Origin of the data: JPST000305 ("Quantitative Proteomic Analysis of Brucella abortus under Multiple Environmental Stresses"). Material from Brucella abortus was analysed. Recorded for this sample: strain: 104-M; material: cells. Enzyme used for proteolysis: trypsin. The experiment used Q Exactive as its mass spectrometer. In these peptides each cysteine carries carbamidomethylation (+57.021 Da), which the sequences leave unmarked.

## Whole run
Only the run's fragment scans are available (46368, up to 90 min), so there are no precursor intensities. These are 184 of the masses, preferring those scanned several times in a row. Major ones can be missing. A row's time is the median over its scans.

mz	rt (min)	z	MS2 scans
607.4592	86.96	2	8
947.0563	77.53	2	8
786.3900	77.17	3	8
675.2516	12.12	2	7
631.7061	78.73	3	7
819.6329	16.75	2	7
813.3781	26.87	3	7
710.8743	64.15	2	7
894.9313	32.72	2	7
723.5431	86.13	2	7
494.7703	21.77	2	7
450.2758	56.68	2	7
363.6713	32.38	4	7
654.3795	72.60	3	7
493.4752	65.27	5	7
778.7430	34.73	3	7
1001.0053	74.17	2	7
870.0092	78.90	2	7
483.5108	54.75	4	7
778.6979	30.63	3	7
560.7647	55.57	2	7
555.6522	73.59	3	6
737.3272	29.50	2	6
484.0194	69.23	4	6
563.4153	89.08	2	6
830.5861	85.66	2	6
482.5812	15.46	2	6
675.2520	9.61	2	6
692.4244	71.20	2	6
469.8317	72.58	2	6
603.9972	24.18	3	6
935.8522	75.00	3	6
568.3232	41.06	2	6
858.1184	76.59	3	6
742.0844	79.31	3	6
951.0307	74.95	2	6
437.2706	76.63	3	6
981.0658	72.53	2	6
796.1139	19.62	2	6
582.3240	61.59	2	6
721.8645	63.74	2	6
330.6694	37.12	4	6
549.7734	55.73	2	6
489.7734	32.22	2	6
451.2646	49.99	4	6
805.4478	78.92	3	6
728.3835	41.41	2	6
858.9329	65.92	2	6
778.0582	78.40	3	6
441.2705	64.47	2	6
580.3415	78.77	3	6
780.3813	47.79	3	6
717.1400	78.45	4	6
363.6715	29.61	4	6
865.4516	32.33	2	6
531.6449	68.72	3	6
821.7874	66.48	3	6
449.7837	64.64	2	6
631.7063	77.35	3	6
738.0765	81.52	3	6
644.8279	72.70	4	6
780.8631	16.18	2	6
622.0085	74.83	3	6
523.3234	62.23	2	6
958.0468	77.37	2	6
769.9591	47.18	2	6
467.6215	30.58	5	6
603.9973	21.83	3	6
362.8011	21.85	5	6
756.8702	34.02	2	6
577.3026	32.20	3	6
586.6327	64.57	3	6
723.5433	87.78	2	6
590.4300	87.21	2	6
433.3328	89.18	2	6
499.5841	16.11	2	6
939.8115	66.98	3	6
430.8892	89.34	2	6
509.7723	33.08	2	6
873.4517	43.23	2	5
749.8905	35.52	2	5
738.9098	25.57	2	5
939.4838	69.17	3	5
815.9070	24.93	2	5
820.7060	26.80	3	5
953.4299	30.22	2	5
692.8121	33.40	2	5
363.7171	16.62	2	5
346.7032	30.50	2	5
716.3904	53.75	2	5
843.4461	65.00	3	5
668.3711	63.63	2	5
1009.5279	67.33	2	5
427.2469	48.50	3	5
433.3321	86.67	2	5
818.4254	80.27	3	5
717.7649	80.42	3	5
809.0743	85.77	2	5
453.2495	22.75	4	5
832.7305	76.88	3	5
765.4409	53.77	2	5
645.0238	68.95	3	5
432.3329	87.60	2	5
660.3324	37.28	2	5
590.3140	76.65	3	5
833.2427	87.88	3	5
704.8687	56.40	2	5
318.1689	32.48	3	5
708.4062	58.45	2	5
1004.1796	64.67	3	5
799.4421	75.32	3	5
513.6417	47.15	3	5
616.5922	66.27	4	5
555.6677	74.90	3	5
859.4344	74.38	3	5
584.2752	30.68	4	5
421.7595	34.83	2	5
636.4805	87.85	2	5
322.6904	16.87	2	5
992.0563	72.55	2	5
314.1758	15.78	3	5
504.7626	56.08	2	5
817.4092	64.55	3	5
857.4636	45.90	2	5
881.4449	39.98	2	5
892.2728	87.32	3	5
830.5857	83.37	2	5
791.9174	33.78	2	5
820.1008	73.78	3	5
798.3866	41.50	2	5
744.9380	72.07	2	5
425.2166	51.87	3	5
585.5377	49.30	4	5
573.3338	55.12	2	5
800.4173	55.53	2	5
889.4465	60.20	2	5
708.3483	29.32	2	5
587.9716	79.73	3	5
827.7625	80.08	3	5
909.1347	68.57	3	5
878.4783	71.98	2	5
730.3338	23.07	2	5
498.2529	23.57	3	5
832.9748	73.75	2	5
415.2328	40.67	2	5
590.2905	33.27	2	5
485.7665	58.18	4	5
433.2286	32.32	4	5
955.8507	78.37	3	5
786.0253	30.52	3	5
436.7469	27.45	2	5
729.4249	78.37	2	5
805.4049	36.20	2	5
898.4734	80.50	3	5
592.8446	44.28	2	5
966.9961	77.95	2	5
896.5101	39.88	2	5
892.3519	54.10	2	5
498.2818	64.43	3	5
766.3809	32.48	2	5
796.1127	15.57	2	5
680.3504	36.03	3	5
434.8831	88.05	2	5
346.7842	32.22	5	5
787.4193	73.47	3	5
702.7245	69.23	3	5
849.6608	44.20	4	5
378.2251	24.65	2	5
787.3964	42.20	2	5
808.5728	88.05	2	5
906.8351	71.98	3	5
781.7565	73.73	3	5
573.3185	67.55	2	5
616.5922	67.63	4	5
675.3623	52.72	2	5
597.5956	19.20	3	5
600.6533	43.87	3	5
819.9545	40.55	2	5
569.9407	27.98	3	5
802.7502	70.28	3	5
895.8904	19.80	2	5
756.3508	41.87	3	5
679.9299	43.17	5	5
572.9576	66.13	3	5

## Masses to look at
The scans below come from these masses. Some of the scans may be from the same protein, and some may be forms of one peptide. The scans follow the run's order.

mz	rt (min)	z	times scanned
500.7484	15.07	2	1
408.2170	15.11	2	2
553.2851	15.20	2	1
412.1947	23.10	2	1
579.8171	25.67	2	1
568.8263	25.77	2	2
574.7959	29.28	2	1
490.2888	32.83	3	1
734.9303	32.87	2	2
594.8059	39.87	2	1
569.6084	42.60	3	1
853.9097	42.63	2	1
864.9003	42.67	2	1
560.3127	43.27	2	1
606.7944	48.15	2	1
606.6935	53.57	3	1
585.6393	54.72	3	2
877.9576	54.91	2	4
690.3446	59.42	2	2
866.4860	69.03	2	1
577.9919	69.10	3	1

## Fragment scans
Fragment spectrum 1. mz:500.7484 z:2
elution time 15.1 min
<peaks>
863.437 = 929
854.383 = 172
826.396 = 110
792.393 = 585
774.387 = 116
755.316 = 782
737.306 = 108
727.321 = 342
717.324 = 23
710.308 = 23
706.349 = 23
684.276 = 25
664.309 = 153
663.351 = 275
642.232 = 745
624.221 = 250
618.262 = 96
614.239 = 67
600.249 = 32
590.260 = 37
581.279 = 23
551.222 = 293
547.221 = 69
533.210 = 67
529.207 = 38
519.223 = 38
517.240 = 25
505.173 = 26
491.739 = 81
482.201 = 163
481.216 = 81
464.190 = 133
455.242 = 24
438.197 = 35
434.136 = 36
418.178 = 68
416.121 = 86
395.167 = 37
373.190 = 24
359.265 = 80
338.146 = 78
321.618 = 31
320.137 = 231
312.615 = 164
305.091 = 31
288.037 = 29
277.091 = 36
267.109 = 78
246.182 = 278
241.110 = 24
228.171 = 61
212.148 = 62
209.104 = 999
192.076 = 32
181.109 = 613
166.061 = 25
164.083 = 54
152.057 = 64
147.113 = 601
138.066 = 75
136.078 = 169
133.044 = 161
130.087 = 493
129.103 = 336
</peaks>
Peptide call: HAEGSCLVK (prob. 0.99)
Matched peaks: y1 = 147.113; y2 = 246.182; y3 = 359.265; y6 = 663.351; y7 = 792.393; y8 = 863.437; b2 = 209.104; b3 = 338.146; b4 = 395.167; b5 = 482.201; b6 = 642.232; b6^2 = 321.618; b7 = 755.316; b8 = 854.383; y1-H2O = 129.103; y1-NH3 = 130.087; y2-H2O = 228.171; y7-H2O = 774.387; b3-H2O = 320.137; b5-H2O = 464.190; b6-H2O = 624.221; b6-H2O^2 = 312.615; b7-H2O = 737.306; a2 = 181.109; a6 = 614.239; a7 = 727.321; precursor-H2O^2 = 491.739; internal-GSC = 305.091; internal-CLV = 373.190; internal-GSCL = 418.178; internal-EGSC = 434.136; Imm-C(cam) = 133.044

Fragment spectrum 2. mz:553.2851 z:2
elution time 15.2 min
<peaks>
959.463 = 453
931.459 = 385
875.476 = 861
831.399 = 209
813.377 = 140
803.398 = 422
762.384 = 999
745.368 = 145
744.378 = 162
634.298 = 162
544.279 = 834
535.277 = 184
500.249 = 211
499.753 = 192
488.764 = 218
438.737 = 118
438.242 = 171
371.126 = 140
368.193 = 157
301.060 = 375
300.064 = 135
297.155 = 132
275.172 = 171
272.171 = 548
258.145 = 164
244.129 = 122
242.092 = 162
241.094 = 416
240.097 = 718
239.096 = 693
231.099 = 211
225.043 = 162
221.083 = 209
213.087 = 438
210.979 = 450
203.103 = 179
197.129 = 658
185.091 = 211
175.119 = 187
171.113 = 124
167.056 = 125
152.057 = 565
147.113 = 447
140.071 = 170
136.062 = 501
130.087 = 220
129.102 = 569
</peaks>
Peptide call: none found

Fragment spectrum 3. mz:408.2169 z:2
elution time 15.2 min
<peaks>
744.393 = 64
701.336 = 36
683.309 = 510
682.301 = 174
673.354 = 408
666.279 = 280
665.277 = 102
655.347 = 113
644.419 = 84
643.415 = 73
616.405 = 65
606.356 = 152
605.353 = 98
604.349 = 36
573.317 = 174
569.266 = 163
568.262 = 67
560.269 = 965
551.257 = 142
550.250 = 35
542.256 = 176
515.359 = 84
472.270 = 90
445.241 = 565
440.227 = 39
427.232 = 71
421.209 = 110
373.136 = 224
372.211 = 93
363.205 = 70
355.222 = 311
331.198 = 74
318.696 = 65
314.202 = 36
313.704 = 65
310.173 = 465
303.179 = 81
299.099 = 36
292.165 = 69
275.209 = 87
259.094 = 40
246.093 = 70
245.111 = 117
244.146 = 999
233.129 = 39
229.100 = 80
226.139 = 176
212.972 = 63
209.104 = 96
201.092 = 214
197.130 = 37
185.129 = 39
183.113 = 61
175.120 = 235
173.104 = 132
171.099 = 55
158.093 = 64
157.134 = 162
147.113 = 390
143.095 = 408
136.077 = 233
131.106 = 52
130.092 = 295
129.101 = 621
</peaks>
Peptide call: not identified

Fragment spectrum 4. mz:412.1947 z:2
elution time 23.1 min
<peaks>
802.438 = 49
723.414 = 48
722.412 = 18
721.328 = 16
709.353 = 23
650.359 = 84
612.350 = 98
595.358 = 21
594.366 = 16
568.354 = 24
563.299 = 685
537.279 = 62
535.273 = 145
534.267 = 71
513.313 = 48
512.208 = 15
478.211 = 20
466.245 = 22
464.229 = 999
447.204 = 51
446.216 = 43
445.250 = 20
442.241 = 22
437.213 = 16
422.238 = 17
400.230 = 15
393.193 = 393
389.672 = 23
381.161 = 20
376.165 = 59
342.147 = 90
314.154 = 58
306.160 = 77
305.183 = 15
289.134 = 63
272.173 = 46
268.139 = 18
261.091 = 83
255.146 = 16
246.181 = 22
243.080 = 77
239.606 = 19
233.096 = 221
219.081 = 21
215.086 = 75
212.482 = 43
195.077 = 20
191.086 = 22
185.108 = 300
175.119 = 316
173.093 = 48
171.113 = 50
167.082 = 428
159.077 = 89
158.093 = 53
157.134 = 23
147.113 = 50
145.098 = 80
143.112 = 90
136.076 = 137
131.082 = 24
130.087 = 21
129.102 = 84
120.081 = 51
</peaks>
Peptide call: EMVASMR (prob. 0.99)
Matched peaks: y1 = 175.119; y2 = 306.160; y3 = 393.193; y4 = 464.229; y5 = 563.299; b2 = 261.091; y1-NH3 = 158.093; y2-NH3 = 289.134; y3-NH3 = 376.165; y4-H2O = 446.216; y4-NH3 = 447.204; b2-H2O = 243.080; b3-H2O = 342.147; a2 = 233.096; internal-AS-CO = 131.082; internal-AS = 159.077; internal-VA = 171.113; internal-SM-CO = 191.086; internal-SM = 219.081

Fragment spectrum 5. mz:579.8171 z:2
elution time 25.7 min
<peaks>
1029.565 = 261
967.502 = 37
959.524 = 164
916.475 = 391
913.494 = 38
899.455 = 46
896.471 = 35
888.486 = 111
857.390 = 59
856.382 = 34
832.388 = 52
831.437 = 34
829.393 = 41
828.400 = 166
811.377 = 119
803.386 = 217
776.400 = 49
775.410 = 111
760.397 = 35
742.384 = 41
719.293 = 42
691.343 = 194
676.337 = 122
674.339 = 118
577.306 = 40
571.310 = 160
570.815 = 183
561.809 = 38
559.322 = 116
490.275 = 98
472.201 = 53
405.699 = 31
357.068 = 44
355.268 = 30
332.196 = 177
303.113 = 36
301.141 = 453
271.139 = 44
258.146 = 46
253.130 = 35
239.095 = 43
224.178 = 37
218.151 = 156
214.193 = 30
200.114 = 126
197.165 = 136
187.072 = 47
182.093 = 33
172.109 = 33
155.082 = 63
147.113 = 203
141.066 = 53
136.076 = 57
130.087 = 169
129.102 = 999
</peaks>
Peptide call: QAALVADHIAK with a sodium ion in place of a proton (+21.982 Da); the site is not settled (prob. 0.90)
Matched peaks: y1 = 147.113; y2 = 218.151; y6 = 676.337; y7 = 775.410; y8 = 888.486; y9 = 959.524; b3 = 271.139; b7 = 691.343; b8 = 828.400; y1-H2O = 129.102; y1-NH3 = 130.087; b2-H2O = 182.093; b3-H2O = 253.130; b8-NH3 = 811.377; b8-H2O^2 = 405.699; a2 = 172.109; precursor-H2O^2 = 570.815; precursor-NH3^2 = 571.310

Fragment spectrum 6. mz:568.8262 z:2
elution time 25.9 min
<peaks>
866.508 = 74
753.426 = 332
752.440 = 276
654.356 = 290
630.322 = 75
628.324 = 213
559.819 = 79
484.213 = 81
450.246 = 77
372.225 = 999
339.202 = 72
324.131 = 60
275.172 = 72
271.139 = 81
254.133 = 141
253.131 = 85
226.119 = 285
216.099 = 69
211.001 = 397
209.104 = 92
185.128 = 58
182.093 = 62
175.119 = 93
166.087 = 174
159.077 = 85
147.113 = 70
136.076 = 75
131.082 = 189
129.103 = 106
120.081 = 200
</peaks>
Against scan 5, this peptide measures about 21.98 Da lighter. Shared peaks include that scan's b3 and y1. Shifted by that mass: scan 5's y6 to 654.356, y7 to 753.426, y8 to 866.508.
Peptide call: QAALVADHIAK (prob. 0.90)
Matched peaks: y1 = 147.113; y6 = 654.356; y7 = 753.426; y8 = 866.508; b3 = 271.139; y1-H2O = 129.103; b2-H2O = 182.093; b3-H2O = 253.131; precursor-H2O^2 = 559.819; internal-ADH = 324.131

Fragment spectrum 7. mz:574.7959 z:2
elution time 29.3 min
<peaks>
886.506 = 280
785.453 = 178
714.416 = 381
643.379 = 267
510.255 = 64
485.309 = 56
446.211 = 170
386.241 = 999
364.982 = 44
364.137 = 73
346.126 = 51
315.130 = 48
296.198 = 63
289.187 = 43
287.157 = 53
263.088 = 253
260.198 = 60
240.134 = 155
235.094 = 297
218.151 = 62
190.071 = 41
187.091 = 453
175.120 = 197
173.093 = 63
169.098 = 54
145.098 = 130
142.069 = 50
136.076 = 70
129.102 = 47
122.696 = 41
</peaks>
Peptide call: MMTAAGTVPAAK (prob. 0.99)
Matched peaks: y2 = 218.151; y3 = 289.187; y4 = 386.241; y5 = 485.309; y7 = 643.379; y8 = 714.416; y9 = 785.453; y10 = 886.506; b2 = 263.088; b3 = 364.137; y1-H2O = 129.102; b3-H2O = 346.126; a2 = 235.094; internal-TA-CO = 145.098; internal-PA = 169.098; internal-TA = 173.093; internal-PAA = 240.134

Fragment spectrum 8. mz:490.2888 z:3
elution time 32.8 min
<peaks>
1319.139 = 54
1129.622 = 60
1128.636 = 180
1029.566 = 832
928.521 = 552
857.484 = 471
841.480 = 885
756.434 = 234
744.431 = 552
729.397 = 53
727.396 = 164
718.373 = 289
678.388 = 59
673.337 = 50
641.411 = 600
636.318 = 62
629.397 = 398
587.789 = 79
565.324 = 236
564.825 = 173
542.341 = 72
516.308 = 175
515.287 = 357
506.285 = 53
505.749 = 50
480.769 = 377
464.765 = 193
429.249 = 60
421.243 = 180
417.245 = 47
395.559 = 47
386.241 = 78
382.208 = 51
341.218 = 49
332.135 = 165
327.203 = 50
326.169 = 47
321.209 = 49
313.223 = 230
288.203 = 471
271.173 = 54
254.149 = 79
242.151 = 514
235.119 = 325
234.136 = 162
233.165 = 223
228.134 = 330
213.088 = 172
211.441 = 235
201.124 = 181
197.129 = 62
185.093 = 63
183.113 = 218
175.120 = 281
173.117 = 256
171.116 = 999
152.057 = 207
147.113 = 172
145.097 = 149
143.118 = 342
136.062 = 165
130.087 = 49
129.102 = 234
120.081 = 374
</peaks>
Peptide call: LGAVVTATDVRPAAK (prob. 0.99)
Matched peaks: y1 = 147.113; y3^2 = 145.097; y4 = 386.241; y5 = 542.341; y6 = 641.411; y6^2 = 321.209; y7 = 756.434; y8 = 857.484; y8^2 = 429.249; y9 = 928.521; y9^2 = 464.765; y10 = 1029.566; y10^2 = 515.287; y11 = 1128.636; y11^2 = 564.825; y14^2 = 678.388; b2 = 171.116; b3 = 242.151; b4 = 341.218; y1-H2O = 129.102; y1-NH3 = 130.087; y2-NH3 = 201.124; y10-H2O^2 = 506.285; a2 = 143.118; a4 = 313.223; internal-GAV = 228.134; internal-GAVV = 327.203; y11^2 M+1 = 565.324
Further peaks fit a co-eluting peptide: HPDIVELR/2 at m/z 489.77, with y1 = 175.120; b2 = 235.119; y2 = 288.203; y3 = 417.245; y5 = 629.397; y6 = 744.431; y7 = 841.480

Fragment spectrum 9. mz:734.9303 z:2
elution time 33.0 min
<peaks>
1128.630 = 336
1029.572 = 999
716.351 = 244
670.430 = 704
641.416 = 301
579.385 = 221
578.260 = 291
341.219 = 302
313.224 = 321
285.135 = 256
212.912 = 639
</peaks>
The same neutral mass as scan 8, in a different charge state and at about the same time. The peaks in common include that scan's b4, y6, y10 and y11.
Peptide call: LGAVVTATDVRPAAK (prob. 0.60)
Matched peaks: y6 = 641.416; y10 = 1029.572; y11 = 1128.630; b4 = 341.219; a4 = 313.224

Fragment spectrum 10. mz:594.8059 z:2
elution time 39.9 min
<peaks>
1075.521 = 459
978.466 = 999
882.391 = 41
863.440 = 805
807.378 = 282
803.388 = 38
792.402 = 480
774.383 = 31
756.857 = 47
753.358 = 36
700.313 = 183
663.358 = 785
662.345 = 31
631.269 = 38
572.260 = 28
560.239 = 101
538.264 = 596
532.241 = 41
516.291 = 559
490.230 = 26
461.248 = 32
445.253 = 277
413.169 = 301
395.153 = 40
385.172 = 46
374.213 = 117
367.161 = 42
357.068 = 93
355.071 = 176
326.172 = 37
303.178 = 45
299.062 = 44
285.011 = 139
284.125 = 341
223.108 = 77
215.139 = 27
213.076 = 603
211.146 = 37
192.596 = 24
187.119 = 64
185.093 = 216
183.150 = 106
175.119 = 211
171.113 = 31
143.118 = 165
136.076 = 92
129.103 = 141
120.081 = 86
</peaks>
Peptide call: IPDAEFAAAGAR (prob. 0.99)
Matched peaks: y1 = 175.119; y3 = 303.178; y4 = 374.213; y5 = 445.253; y6 = 516.291; y7 = 663.358; y8 = 792.402; y9 = 863.440; y10 = 978.466; y11 = 1075.521; y11^2 = 538.264; b2 = 211.146; b3 = 326.172; a2 = 183.150; internal-PDA = 284.125; internal-PDAE = 413.169; internal-PDAEF = 560.239; internal-PDAEFA = 631.269; Imm-F = 120.081

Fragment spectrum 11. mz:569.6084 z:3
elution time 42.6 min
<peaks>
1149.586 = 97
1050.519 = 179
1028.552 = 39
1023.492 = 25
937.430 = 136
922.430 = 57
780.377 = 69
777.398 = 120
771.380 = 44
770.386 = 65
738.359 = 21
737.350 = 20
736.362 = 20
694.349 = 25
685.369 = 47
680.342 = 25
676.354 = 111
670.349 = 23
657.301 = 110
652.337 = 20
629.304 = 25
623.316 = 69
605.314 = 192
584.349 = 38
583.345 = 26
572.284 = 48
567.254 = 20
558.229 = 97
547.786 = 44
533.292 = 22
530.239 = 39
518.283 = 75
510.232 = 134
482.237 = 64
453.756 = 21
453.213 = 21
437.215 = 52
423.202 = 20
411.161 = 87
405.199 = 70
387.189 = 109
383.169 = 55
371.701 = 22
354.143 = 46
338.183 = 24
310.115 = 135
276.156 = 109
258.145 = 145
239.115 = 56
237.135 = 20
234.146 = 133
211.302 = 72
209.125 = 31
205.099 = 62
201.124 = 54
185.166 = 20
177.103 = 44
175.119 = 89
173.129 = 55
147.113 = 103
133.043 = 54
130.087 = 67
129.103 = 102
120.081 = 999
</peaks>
Peptide call: FGDTHVLCTASLEEK (prob. 0.99)
Matched peaks: y1 = 147.113; y2 = 276.156; y3 = 405.199; y4 = 518.283; y5 = 605.314; y6 = 676.354; y7 = 777.398; y8 = 937.430; y9 = 1050.519; y10 = 1149.586; y12^2 = 694.349; y14^2 = 780.377; b2 = 205.099; b5 = 558.229; b6 = 657.301; b7 = 770.386; y1-H2O = 129.103; y1-NH3 = 130.087; y2-H2O = 258.145; y3-H2O = 387.189; a2 = 177.103; a5 = 530.239; a6 = 629.304; internal-SL-CO = 173.129; internal-SL = 201.124; internal-HV = 237.135; internal-TH = 239.115; internal-THV = 338.183; internal-DTH = 354.143; internal-GDTH = 411.161; internal-DTHV = 453.213; Imm-F = 120.081; Imm-C(cam) = 133.043
Further peaks fit a co-eluting peptide: DGHLSGISTGIHALDSK/3 at m/z 569.96, with y2 = 234.146; b3 = 310.115; b4 = 423.202; b5 = 510.232; y5 = 533.292; b6 = 567.254; y6 = 670.349; b7 = 680.342

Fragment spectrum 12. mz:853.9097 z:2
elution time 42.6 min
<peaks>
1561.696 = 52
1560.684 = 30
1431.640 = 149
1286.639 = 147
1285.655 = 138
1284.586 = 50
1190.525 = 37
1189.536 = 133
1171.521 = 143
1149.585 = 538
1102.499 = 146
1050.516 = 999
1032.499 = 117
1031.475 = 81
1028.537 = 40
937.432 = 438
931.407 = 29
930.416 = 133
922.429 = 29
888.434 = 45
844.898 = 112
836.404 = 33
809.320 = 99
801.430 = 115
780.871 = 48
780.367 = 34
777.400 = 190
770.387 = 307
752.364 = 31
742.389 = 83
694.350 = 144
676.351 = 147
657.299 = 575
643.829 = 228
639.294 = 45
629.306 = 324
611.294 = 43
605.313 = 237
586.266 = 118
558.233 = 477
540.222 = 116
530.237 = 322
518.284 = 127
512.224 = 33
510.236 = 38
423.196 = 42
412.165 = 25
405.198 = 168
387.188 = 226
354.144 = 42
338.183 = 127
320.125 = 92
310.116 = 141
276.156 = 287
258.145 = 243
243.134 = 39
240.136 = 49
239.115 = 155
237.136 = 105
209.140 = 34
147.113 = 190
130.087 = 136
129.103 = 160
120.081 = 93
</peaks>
The same neutral mass as scan 11, in a different charge state and at about the same time. Shared peaks include scan 11's y5, y6, y7, y8, y9, y10, y12^2 and y14^2.
Peptide call: FGDTHVLCTASLEEK (prob. 0.99)
Matched peaks: y1 = 147.113; y2 = 276.156; y3 = 405.198; y4 = 518.284; y5 = 605.313; y6 = 676.351; y7 = 777.400; y8 = 937.432; y9 = 1050.516; y10 = 1149.585; y11 = 1286.639; y11^2 = 643.829; y12^2 = 694.350; y14^2 = 780.367; b3 = 320.125; b5 = 558.233; b6 = 657.299; b7 = 770.387; b8 = 930.416; b9 = 1031.475; b10 = 1102.499; b11 = 1189.536; y1-H2O = 129.103; y1-NH3 = 130.087; y2-H2O = 258.145; y3-H2O = 387.188; y9-H2O = 1032.499; b5-H2O = 540.222; b6-H2O = 639.294; b11-H2O = 1171.521; b11-H2O^2 = 586.266; a5 = 530.237; a6 = 629.306; a7 = 742.389; precursor-H2O^2 = 844.898; internal-HV-CO = 209.140; internal-HV = 237.136; internal-TH = 239.115; internal-LE = 243.134; internal-THV = 338.183; internal-DTH = 354.144; Imm-F = 120.081; y14^2 M+1 = 780.871

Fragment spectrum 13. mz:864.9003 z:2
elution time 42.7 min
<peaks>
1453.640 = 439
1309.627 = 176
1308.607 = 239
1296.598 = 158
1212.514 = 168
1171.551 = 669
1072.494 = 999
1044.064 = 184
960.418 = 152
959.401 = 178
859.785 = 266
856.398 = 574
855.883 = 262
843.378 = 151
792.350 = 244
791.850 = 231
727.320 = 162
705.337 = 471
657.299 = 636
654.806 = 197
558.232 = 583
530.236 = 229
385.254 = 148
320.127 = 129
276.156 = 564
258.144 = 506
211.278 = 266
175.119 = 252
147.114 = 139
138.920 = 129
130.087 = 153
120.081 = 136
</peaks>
Relative to scan 12, this peptide measures about 21.98 Da heavier. The peaks in common include that scan's b3, b5, b6, y1 and y2. Shifted by that mass, divided by the ion's charge: that scan's y8 to 959.401, y9 to 1072.494, y10 to 1171.551, y11 to 1308.607, y11^2 to 654.806.
Peptide call: FGDTHVLCTASLEEK + a sodium ion in place of a proton (+21.982 Da) (site open) (prob. 0.90)
Matched peaks: y1 = 147.114; y2 = 276.156; y8 = 959.401; y9 = 1072.494; y10 = 1171.551; y11 = 1308.607; y11^2 = 654.806; y12^2 = 705.337; b3 = 320.127; b5 = 558.232; b6 = 657.299; b13 = 1453.640; b13^2 = 727.320; b14^2 = 791.850; y1-NH3 = 130.087; y2-H2O = 258.144; a5 = 530.236; precursor-H2O^2 = 855.883; precursor-NH3^2 = 856.398; Imm-F = 120.081; b14^2 M+1 = 792.350

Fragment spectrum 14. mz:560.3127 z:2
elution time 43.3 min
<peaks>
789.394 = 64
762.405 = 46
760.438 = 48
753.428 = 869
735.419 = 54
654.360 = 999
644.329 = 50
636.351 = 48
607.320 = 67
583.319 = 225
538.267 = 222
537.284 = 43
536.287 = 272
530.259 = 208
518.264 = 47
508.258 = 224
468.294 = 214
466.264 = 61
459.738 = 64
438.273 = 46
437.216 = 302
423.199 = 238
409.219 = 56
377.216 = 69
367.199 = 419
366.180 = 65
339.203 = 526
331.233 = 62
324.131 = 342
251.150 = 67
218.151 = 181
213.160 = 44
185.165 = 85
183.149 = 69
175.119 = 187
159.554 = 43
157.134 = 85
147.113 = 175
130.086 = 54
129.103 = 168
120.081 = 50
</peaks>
Relative to scan 6, the neutral mass is about 17.03 Da lighter. Recurring here: scan 6's y1, y6 and y7.
Peptide call: [-17.0265]-QAALVADHIAK (prob. 0.99)
Matched peaks: y1 = 147.113; y2 = 218.151; y3 = 331.233; y4 = 468.294; y5 = 583.319; y6 = 654.360; y7 = 753.428; y7^2 = 377.216; b4 = 367.199; b5 = 466.264; b8 = 789.394; y1-H2O = 129.103; y1-NH3 = 130.086; y6-H2O = 636.351; y7-H2O = 735.419; a4 = 339.203; a5 = 438.273; internal-LV-CO = 185.165; internal-LV = 213.160; internal-HI = 251.150; internal-ADH = 324.131; internal-DHI = 366.180; internal-VADH = 423.199; internal-ADHI = 437.216

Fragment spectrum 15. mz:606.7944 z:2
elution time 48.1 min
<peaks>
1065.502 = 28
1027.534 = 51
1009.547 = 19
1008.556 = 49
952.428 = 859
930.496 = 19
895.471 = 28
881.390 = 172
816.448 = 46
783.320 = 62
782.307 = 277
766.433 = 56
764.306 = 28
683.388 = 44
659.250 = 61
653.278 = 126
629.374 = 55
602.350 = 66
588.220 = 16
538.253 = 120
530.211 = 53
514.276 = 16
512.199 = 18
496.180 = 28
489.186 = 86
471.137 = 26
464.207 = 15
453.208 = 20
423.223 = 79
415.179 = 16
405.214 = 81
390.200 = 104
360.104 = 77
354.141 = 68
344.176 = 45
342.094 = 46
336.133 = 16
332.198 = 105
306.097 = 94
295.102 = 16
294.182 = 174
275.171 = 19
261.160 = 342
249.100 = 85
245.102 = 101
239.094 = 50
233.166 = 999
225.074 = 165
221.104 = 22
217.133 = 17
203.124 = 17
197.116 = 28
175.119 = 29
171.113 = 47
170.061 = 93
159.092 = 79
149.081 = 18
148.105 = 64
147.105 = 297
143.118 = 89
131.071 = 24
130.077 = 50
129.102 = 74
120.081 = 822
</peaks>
Peptide call: FIAVEDDEFK (prob. 0.99)
Matched peaks: y2 = 294.182; y3 = 423.223; y4 = 538.253; y5 = 653.278; y7 = 881.390; y8 = 952.428; y9 = 1065.502; b2 = 261.160; b3 = 332.198; y1-H2O = 129.102; y3-H2O = 405.214; y6-H2O = 764.306; a2 = 233.166; internal-AV-CO = 143.118; internal-AV = 171.113; internal-EDD-H2O = 342.094; internal-EDD = 360.104; Imm-F = 120.081
Further peaks fit a co-eluting peptide: SHEVPFILEHGQIVGR/3 at m/z 606.66, with y1 = 175.119; b3 = 354.141; b4 = 453.208; y6 = 629.374; y7 = 766.433; y8 = 895.471; y9 = 1008.556

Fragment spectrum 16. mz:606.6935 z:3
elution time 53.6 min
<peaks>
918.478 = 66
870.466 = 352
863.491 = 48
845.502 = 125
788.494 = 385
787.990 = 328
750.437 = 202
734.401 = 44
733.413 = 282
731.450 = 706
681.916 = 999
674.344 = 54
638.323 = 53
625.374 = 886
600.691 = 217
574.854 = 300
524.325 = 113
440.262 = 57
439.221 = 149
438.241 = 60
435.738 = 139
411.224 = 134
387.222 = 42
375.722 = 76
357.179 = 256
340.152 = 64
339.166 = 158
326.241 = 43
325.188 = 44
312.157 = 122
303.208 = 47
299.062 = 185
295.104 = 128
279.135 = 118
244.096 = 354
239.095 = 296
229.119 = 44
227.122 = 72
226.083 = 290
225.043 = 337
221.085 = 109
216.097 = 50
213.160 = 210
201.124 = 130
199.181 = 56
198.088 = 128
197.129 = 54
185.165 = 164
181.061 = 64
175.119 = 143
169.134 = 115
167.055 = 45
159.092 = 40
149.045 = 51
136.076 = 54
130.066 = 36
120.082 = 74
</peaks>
Peptide call: QDIVITTALIPGRPAPR (prob. 0.99)
Matched peaks: y1 = 175.119; y4 = 440.262; y7 = 750.437; y7^2 = 375.722; y10^2 = 524.325; y11^2 = 574.854; y12^2 = 625.374; y13^2 = 681.916; y14^2 = 731.450; y15^2 = 787.990; y16^2 = 845.502; b2 = 244.096; b3 = 357.179; y7-NH3 = 733.413; b2-H2O = 226.083; b3-H2O = 339.166; b3-NH3 = 340.152; b4-NH3 = 439.221; a2 = 216.097; precursor-H2O^3 = 600.691; internal-IV-CO = 185.165; internal-DI-CO = 201.124; internal-IV = 213.160; internal-DI = 229.119; internal-ITTA = 387.222; y15^2 M+1 = 788.494

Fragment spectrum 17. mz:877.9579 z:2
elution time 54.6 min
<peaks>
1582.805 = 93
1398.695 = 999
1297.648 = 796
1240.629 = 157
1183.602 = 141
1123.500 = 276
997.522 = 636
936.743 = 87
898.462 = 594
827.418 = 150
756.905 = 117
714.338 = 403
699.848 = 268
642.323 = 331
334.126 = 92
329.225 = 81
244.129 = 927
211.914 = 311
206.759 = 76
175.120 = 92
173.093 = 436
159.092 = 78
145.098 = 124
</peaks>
Peptide call: TAAITGGWVALHECLR (prob. 0.99)
Matched peaks: y1 = 175.120; y5 = 714.338; y6 = 827.418; y7 = 898.462; y8 = 997.522; y9 = 1183.602; y10 = 1240.629; y11 = 1297.648; y12 = 1398.695; y12^2 = 699.848; y14 = 1582.805; b2 = 173.093; b3 = 244.129; a2 = 145.098; Imm-W = 159.092

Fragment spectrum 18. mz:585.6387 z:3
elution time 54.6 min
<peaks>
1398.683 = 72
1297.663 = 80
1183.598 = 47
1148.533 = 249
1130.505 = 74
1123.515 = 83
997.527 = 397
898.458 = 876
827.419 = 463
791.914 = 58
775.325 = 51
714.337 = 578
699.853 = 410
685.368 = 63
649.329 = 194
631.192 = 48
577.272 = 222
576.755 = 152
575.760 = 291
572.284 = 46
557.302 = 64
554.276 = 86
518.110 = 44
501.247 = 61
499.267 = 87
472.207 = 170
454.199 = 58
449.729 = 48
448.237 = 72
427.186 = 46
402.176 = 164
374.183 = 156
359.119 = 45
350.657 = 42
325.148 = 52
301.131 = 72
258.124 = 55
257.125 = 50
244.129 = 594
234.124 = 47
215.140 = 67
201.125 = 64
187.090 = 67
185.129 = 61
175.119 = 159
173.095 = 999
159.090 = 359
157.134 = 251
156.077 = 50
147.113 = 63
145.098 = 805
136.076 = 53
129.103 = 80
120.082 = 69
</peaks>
The same neutral mass as scan 17, in a different charge state and at about the same time. The peaks in common include that scan's y5, y6, y7, y8, y9, y11, y12 and y12^2.
Peptide call: TAAITGGWVALHECLR (prob. 0.99)
Matched peaks: y1 = 175.119; y3 = 448.237; y4 = 577.272; y5 = 714.337; y6 = 827.419; y7 = 898.458; y7^2 = 449.729; y8 = 997.527; y8^2 = 499.267; y9 = 1183.598; y11 = 1297.663; y11^2 = 649.329; y12 = 1398.683; y12^2 = 699.853; y14^2 = 791.914; b2 = 173.095; b3 = 244.129; a2 = 145.098; internal-AI-CO = 157.134; internal-AI = 185.129; internal-IT = 215.140; internal-GGW = 301.131; internal-TGGW = 402.176; Imm-W = 159.090

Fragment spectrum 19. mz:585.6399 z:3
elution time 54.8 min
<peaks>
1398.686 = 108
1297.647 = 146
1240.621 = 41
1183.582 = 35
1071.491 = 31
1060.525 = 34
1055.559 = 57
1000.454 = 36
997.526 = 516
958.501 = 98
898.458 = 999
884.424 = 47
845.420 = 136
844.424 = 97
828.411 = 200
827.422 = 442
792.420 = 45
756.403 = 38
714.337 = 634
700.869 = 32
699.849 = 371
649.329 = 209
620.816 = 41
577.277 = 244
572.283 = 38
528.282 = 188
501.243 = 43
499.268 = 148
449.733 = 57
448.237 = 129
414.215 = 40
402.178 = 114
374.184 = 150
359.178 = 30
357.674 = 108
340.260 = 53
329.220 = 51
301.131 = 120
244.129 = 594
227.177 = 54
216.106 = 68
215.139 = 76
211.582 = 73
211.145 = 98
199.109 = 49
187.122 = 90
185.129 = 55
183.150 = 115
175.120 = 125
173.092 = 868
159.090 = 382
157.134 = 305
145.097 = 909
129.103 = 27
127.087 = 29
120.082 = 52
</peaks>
Same neutral mass as scan 17, in a different charge state and at about the same time. Shared peaks include that scan's y5, y6, y7, y8, y10, y11, y12 and y12^2.
Peptide call: TAAITGGWVALHECLR (prob. 0.99)
Matched peaks: y1 = 175.120; y3 = 448.237; y4 = 577.277; y5 = 714.337; y5^2 = 357.674; y6 = 827.422; y6^2 = 414.215; y7 = 898.458; y7^2 = 449.733; y8 = 997.526; y8^2 = 499.268; y10 = 1240.621; y10^2 = 620.816; y11 = 1297.647; y11^2 = 649.329; y12 = 1398.686; y12^2 = 699.849; y13^2 = 756.403; y14^3 = 528.282; b2 = 173.092; b3 = 244.129; y3-NH3^2 = 216.106; a2 = 145.097; internal-AI-CO = 157.134; internal-AI = 185.129; internal-IT = 215.139; internal-GGW = 301.131; internal-TGGW = 402.178; Imm-W = 159.090

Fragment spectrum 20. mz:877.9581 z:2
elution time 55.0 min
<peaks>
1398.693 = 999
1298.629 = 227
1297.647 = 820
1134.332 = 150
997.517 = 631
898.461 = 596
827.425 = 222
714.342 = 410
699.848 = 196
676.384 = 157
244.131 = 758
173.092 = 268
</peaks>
The same precursor as scan 17 and at about the same time. The peaks in common include scan 17's b3, y5, y6, y7, y8, y11, y12 and y12^2.
Peptide call: TAAITGGWVALHECLR (prob. 0.99)
Matched peaks: y5 = 714.342; y6 = 827.425; y7 = 898.461; y8 = 997.517; y11 = 1297.647; y12 = 1398.693; y12^2 = 699.848; b2 = 173.092; b3 = 244.131

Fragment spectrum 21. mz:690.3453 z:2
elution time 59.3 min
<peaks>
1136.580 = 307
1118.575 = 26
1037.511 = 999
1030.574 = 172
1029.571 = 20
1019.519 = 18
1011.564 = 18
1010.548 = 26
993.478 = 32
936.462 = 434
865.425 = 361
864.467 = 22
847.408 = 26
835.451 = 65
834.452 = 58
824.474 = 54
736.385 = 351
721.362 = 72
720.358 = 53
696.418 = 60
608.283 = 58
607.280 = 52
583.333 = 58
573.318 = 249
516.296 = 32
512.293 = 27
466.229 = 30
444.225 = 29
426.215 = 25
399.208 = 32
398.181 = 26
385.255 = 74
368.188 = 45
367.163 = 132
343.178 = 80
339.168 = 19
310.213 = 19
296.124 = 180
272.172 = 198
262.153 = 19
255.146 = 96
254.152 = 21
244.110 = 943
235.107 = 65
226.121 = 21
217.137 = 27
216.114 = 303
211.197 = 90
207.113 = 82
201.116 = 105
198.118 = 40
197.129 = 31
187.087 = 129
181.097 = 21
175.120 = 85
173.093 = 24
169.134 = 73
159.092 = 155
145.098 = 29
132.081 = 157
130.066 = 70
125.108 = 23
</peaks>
Peptide call: GWVTAEYGMLPR (prob. 0.99)
Matched peaks: y1 = 175.120; y2 = 272.172; y3 = 385.255; y4 = 516.296; y5 = 573.318; y6 = 736.385; y7 = 865.425; y8 = 936.462; y9 = 1037.511; y10 = 1136.580; b2 = 244.110; b3 = 343.178; b4 = 444.225; y2-NH3 = 255.146; y7-H2O = 847.408; y10-H2O = 1118.575; b4-H2O = 426.215; a2 = 216.114; internal-TA-CO = 145.098; internal-TA = 173.093; internal-GMLP = 399.208; Imm-W = 159.092

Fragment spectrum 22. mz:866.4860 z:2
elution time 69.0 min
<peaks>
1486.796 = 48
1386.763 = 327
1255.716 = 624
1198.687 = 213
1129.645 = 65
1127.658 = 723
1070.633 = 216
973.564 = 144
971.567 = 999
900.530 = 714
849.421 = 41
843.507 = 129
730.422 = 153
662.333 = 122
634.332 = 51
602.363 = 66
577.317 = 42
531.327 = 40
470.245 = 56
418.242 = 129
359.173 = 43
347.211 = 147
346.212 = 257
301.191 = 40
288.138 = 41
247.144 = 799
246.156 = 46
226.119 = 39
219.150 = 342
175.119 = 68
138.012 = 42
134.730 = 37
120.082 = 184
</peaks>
Peptide call: VFVMGAGVAGLQAIATAR (prob. 0.99)
Matched peaks: y1 = 175.119; y2 = 246.156; y4 = 418.242; y5 = 531.327; y6 = 602.363; y7 = 730.422; y8 = 843.507; y9 = 900.530; y10 = 971.567; y11 = 1070.633; y12 = 1127.658; y13 = 1198.687; y14 = 1255.716; y15 = 1386.763; b2 = 247.144; b3 = 346.212; b7 = 662.333; b16 = 1486.796; a2 = 219.150; internal-VMG = 288.138; internal-VMGA = 359.173; Imm-F = 120.082

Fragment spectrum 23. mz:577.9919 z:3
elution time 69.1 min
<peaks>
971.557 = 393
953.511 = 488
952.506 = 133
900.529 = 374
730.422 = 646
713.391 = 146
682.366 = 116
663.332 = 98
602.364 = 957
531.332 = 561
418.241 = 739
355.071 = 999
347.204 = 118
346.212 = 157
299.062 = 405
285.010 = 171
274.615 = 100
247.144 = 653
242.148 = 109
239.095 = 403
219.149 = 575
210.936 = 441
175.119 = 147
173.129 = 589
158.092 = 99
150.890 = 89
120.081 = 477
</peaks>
The same neutral mass as scan 22, at another charge and at about the same time. Recurring here: that scan's b3, y1, y4, y5, y6, y7, y9 and y10.
Peptide call: VFVMGAGVAGLQAIATAR (prob. 0.99)
Matched peaks: y1 = 175.119; y3 = 347.204; y4 = 418.241; y5 = 531.332; y6 = 602.364; y7 = 730.422; y9 = 900.529; y10 = 971.557; b2 = 247.144; b3 = 346.212; y1-NH3 = 158.092; y7-NH3 = 713.391; a2 = 219.149; internal-LQ = 242.148; Imm-F = 120.081

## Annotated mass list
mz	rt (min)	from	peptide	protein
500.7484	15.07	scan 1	HAEGSCLVK	rph
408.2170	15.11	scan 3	unknown	-
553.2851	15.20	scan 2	unknown	-
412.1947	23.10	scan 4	EMVASMR	pntA
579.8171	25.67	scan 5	QAALVADHIAK + a sodium ion in place of a proton (+21.982 Da) (site open)	pntA
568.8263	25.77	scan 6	QAALVADHIAK	pntA
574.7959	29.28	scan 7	MMTAAGTVPAAK	pntA
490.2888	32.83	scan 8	LGAVVTATDVRPAAK	pntA
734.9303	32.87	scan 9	LGAVVTATDVRPAAK (uncertain)	pntA, if the peptide is right
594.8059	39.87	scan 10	IPDAEFAAAGAR	pntA
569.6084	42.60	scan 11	FGDTHVLCTASLEEK	rph
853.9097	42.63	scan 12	FGDTHVLCTASLEEK	rph
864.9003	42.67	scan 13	FGDTHVLCTASLEEK, carrying a sodium ion in place of a proton (+21.982 Da) at an undetermined site	rph
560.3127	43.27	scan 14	[-17.0265]-QAALVADHIAK	pntA
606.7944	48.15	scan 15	FIAVEDDEFK	pntA
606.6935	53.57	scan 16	QDIVITTALIPGRPAPR	pntA
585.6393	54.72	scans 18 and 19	TAAITGGWVALHECLR	rph
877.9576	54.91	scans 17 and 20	TAAITGGWVALHECLR	rph
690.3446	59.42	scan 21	GWVTAEYGMLPR	rph
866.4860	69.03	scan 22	VFVMGAGVAGLQAIATAR	pntA
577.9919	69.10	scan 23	VFVMGAGVAGLQAIATAR	pntA

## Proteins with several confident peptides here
- Scans 1, 11, 12, 13, 17, 18, 19, 20 and 21: 4 peptides of Ribonuclease PH (rph, Q57FK3). These scans cover residues 23-46, 57-68 and 127-142 of its 238 residues.
- Scans 4, 5, 6, 7, 8, 10, 14, 15, 16, 22 and 23: 8 peptides of NAD(P) transhydrogenase subunit alpha part 1 (pntA, Q579I9). These scans cover residues 47-58, 158-187, 189-203, 213-222, 242-269 and 274-280 of its 425 residues. Scan 9 may belong here too.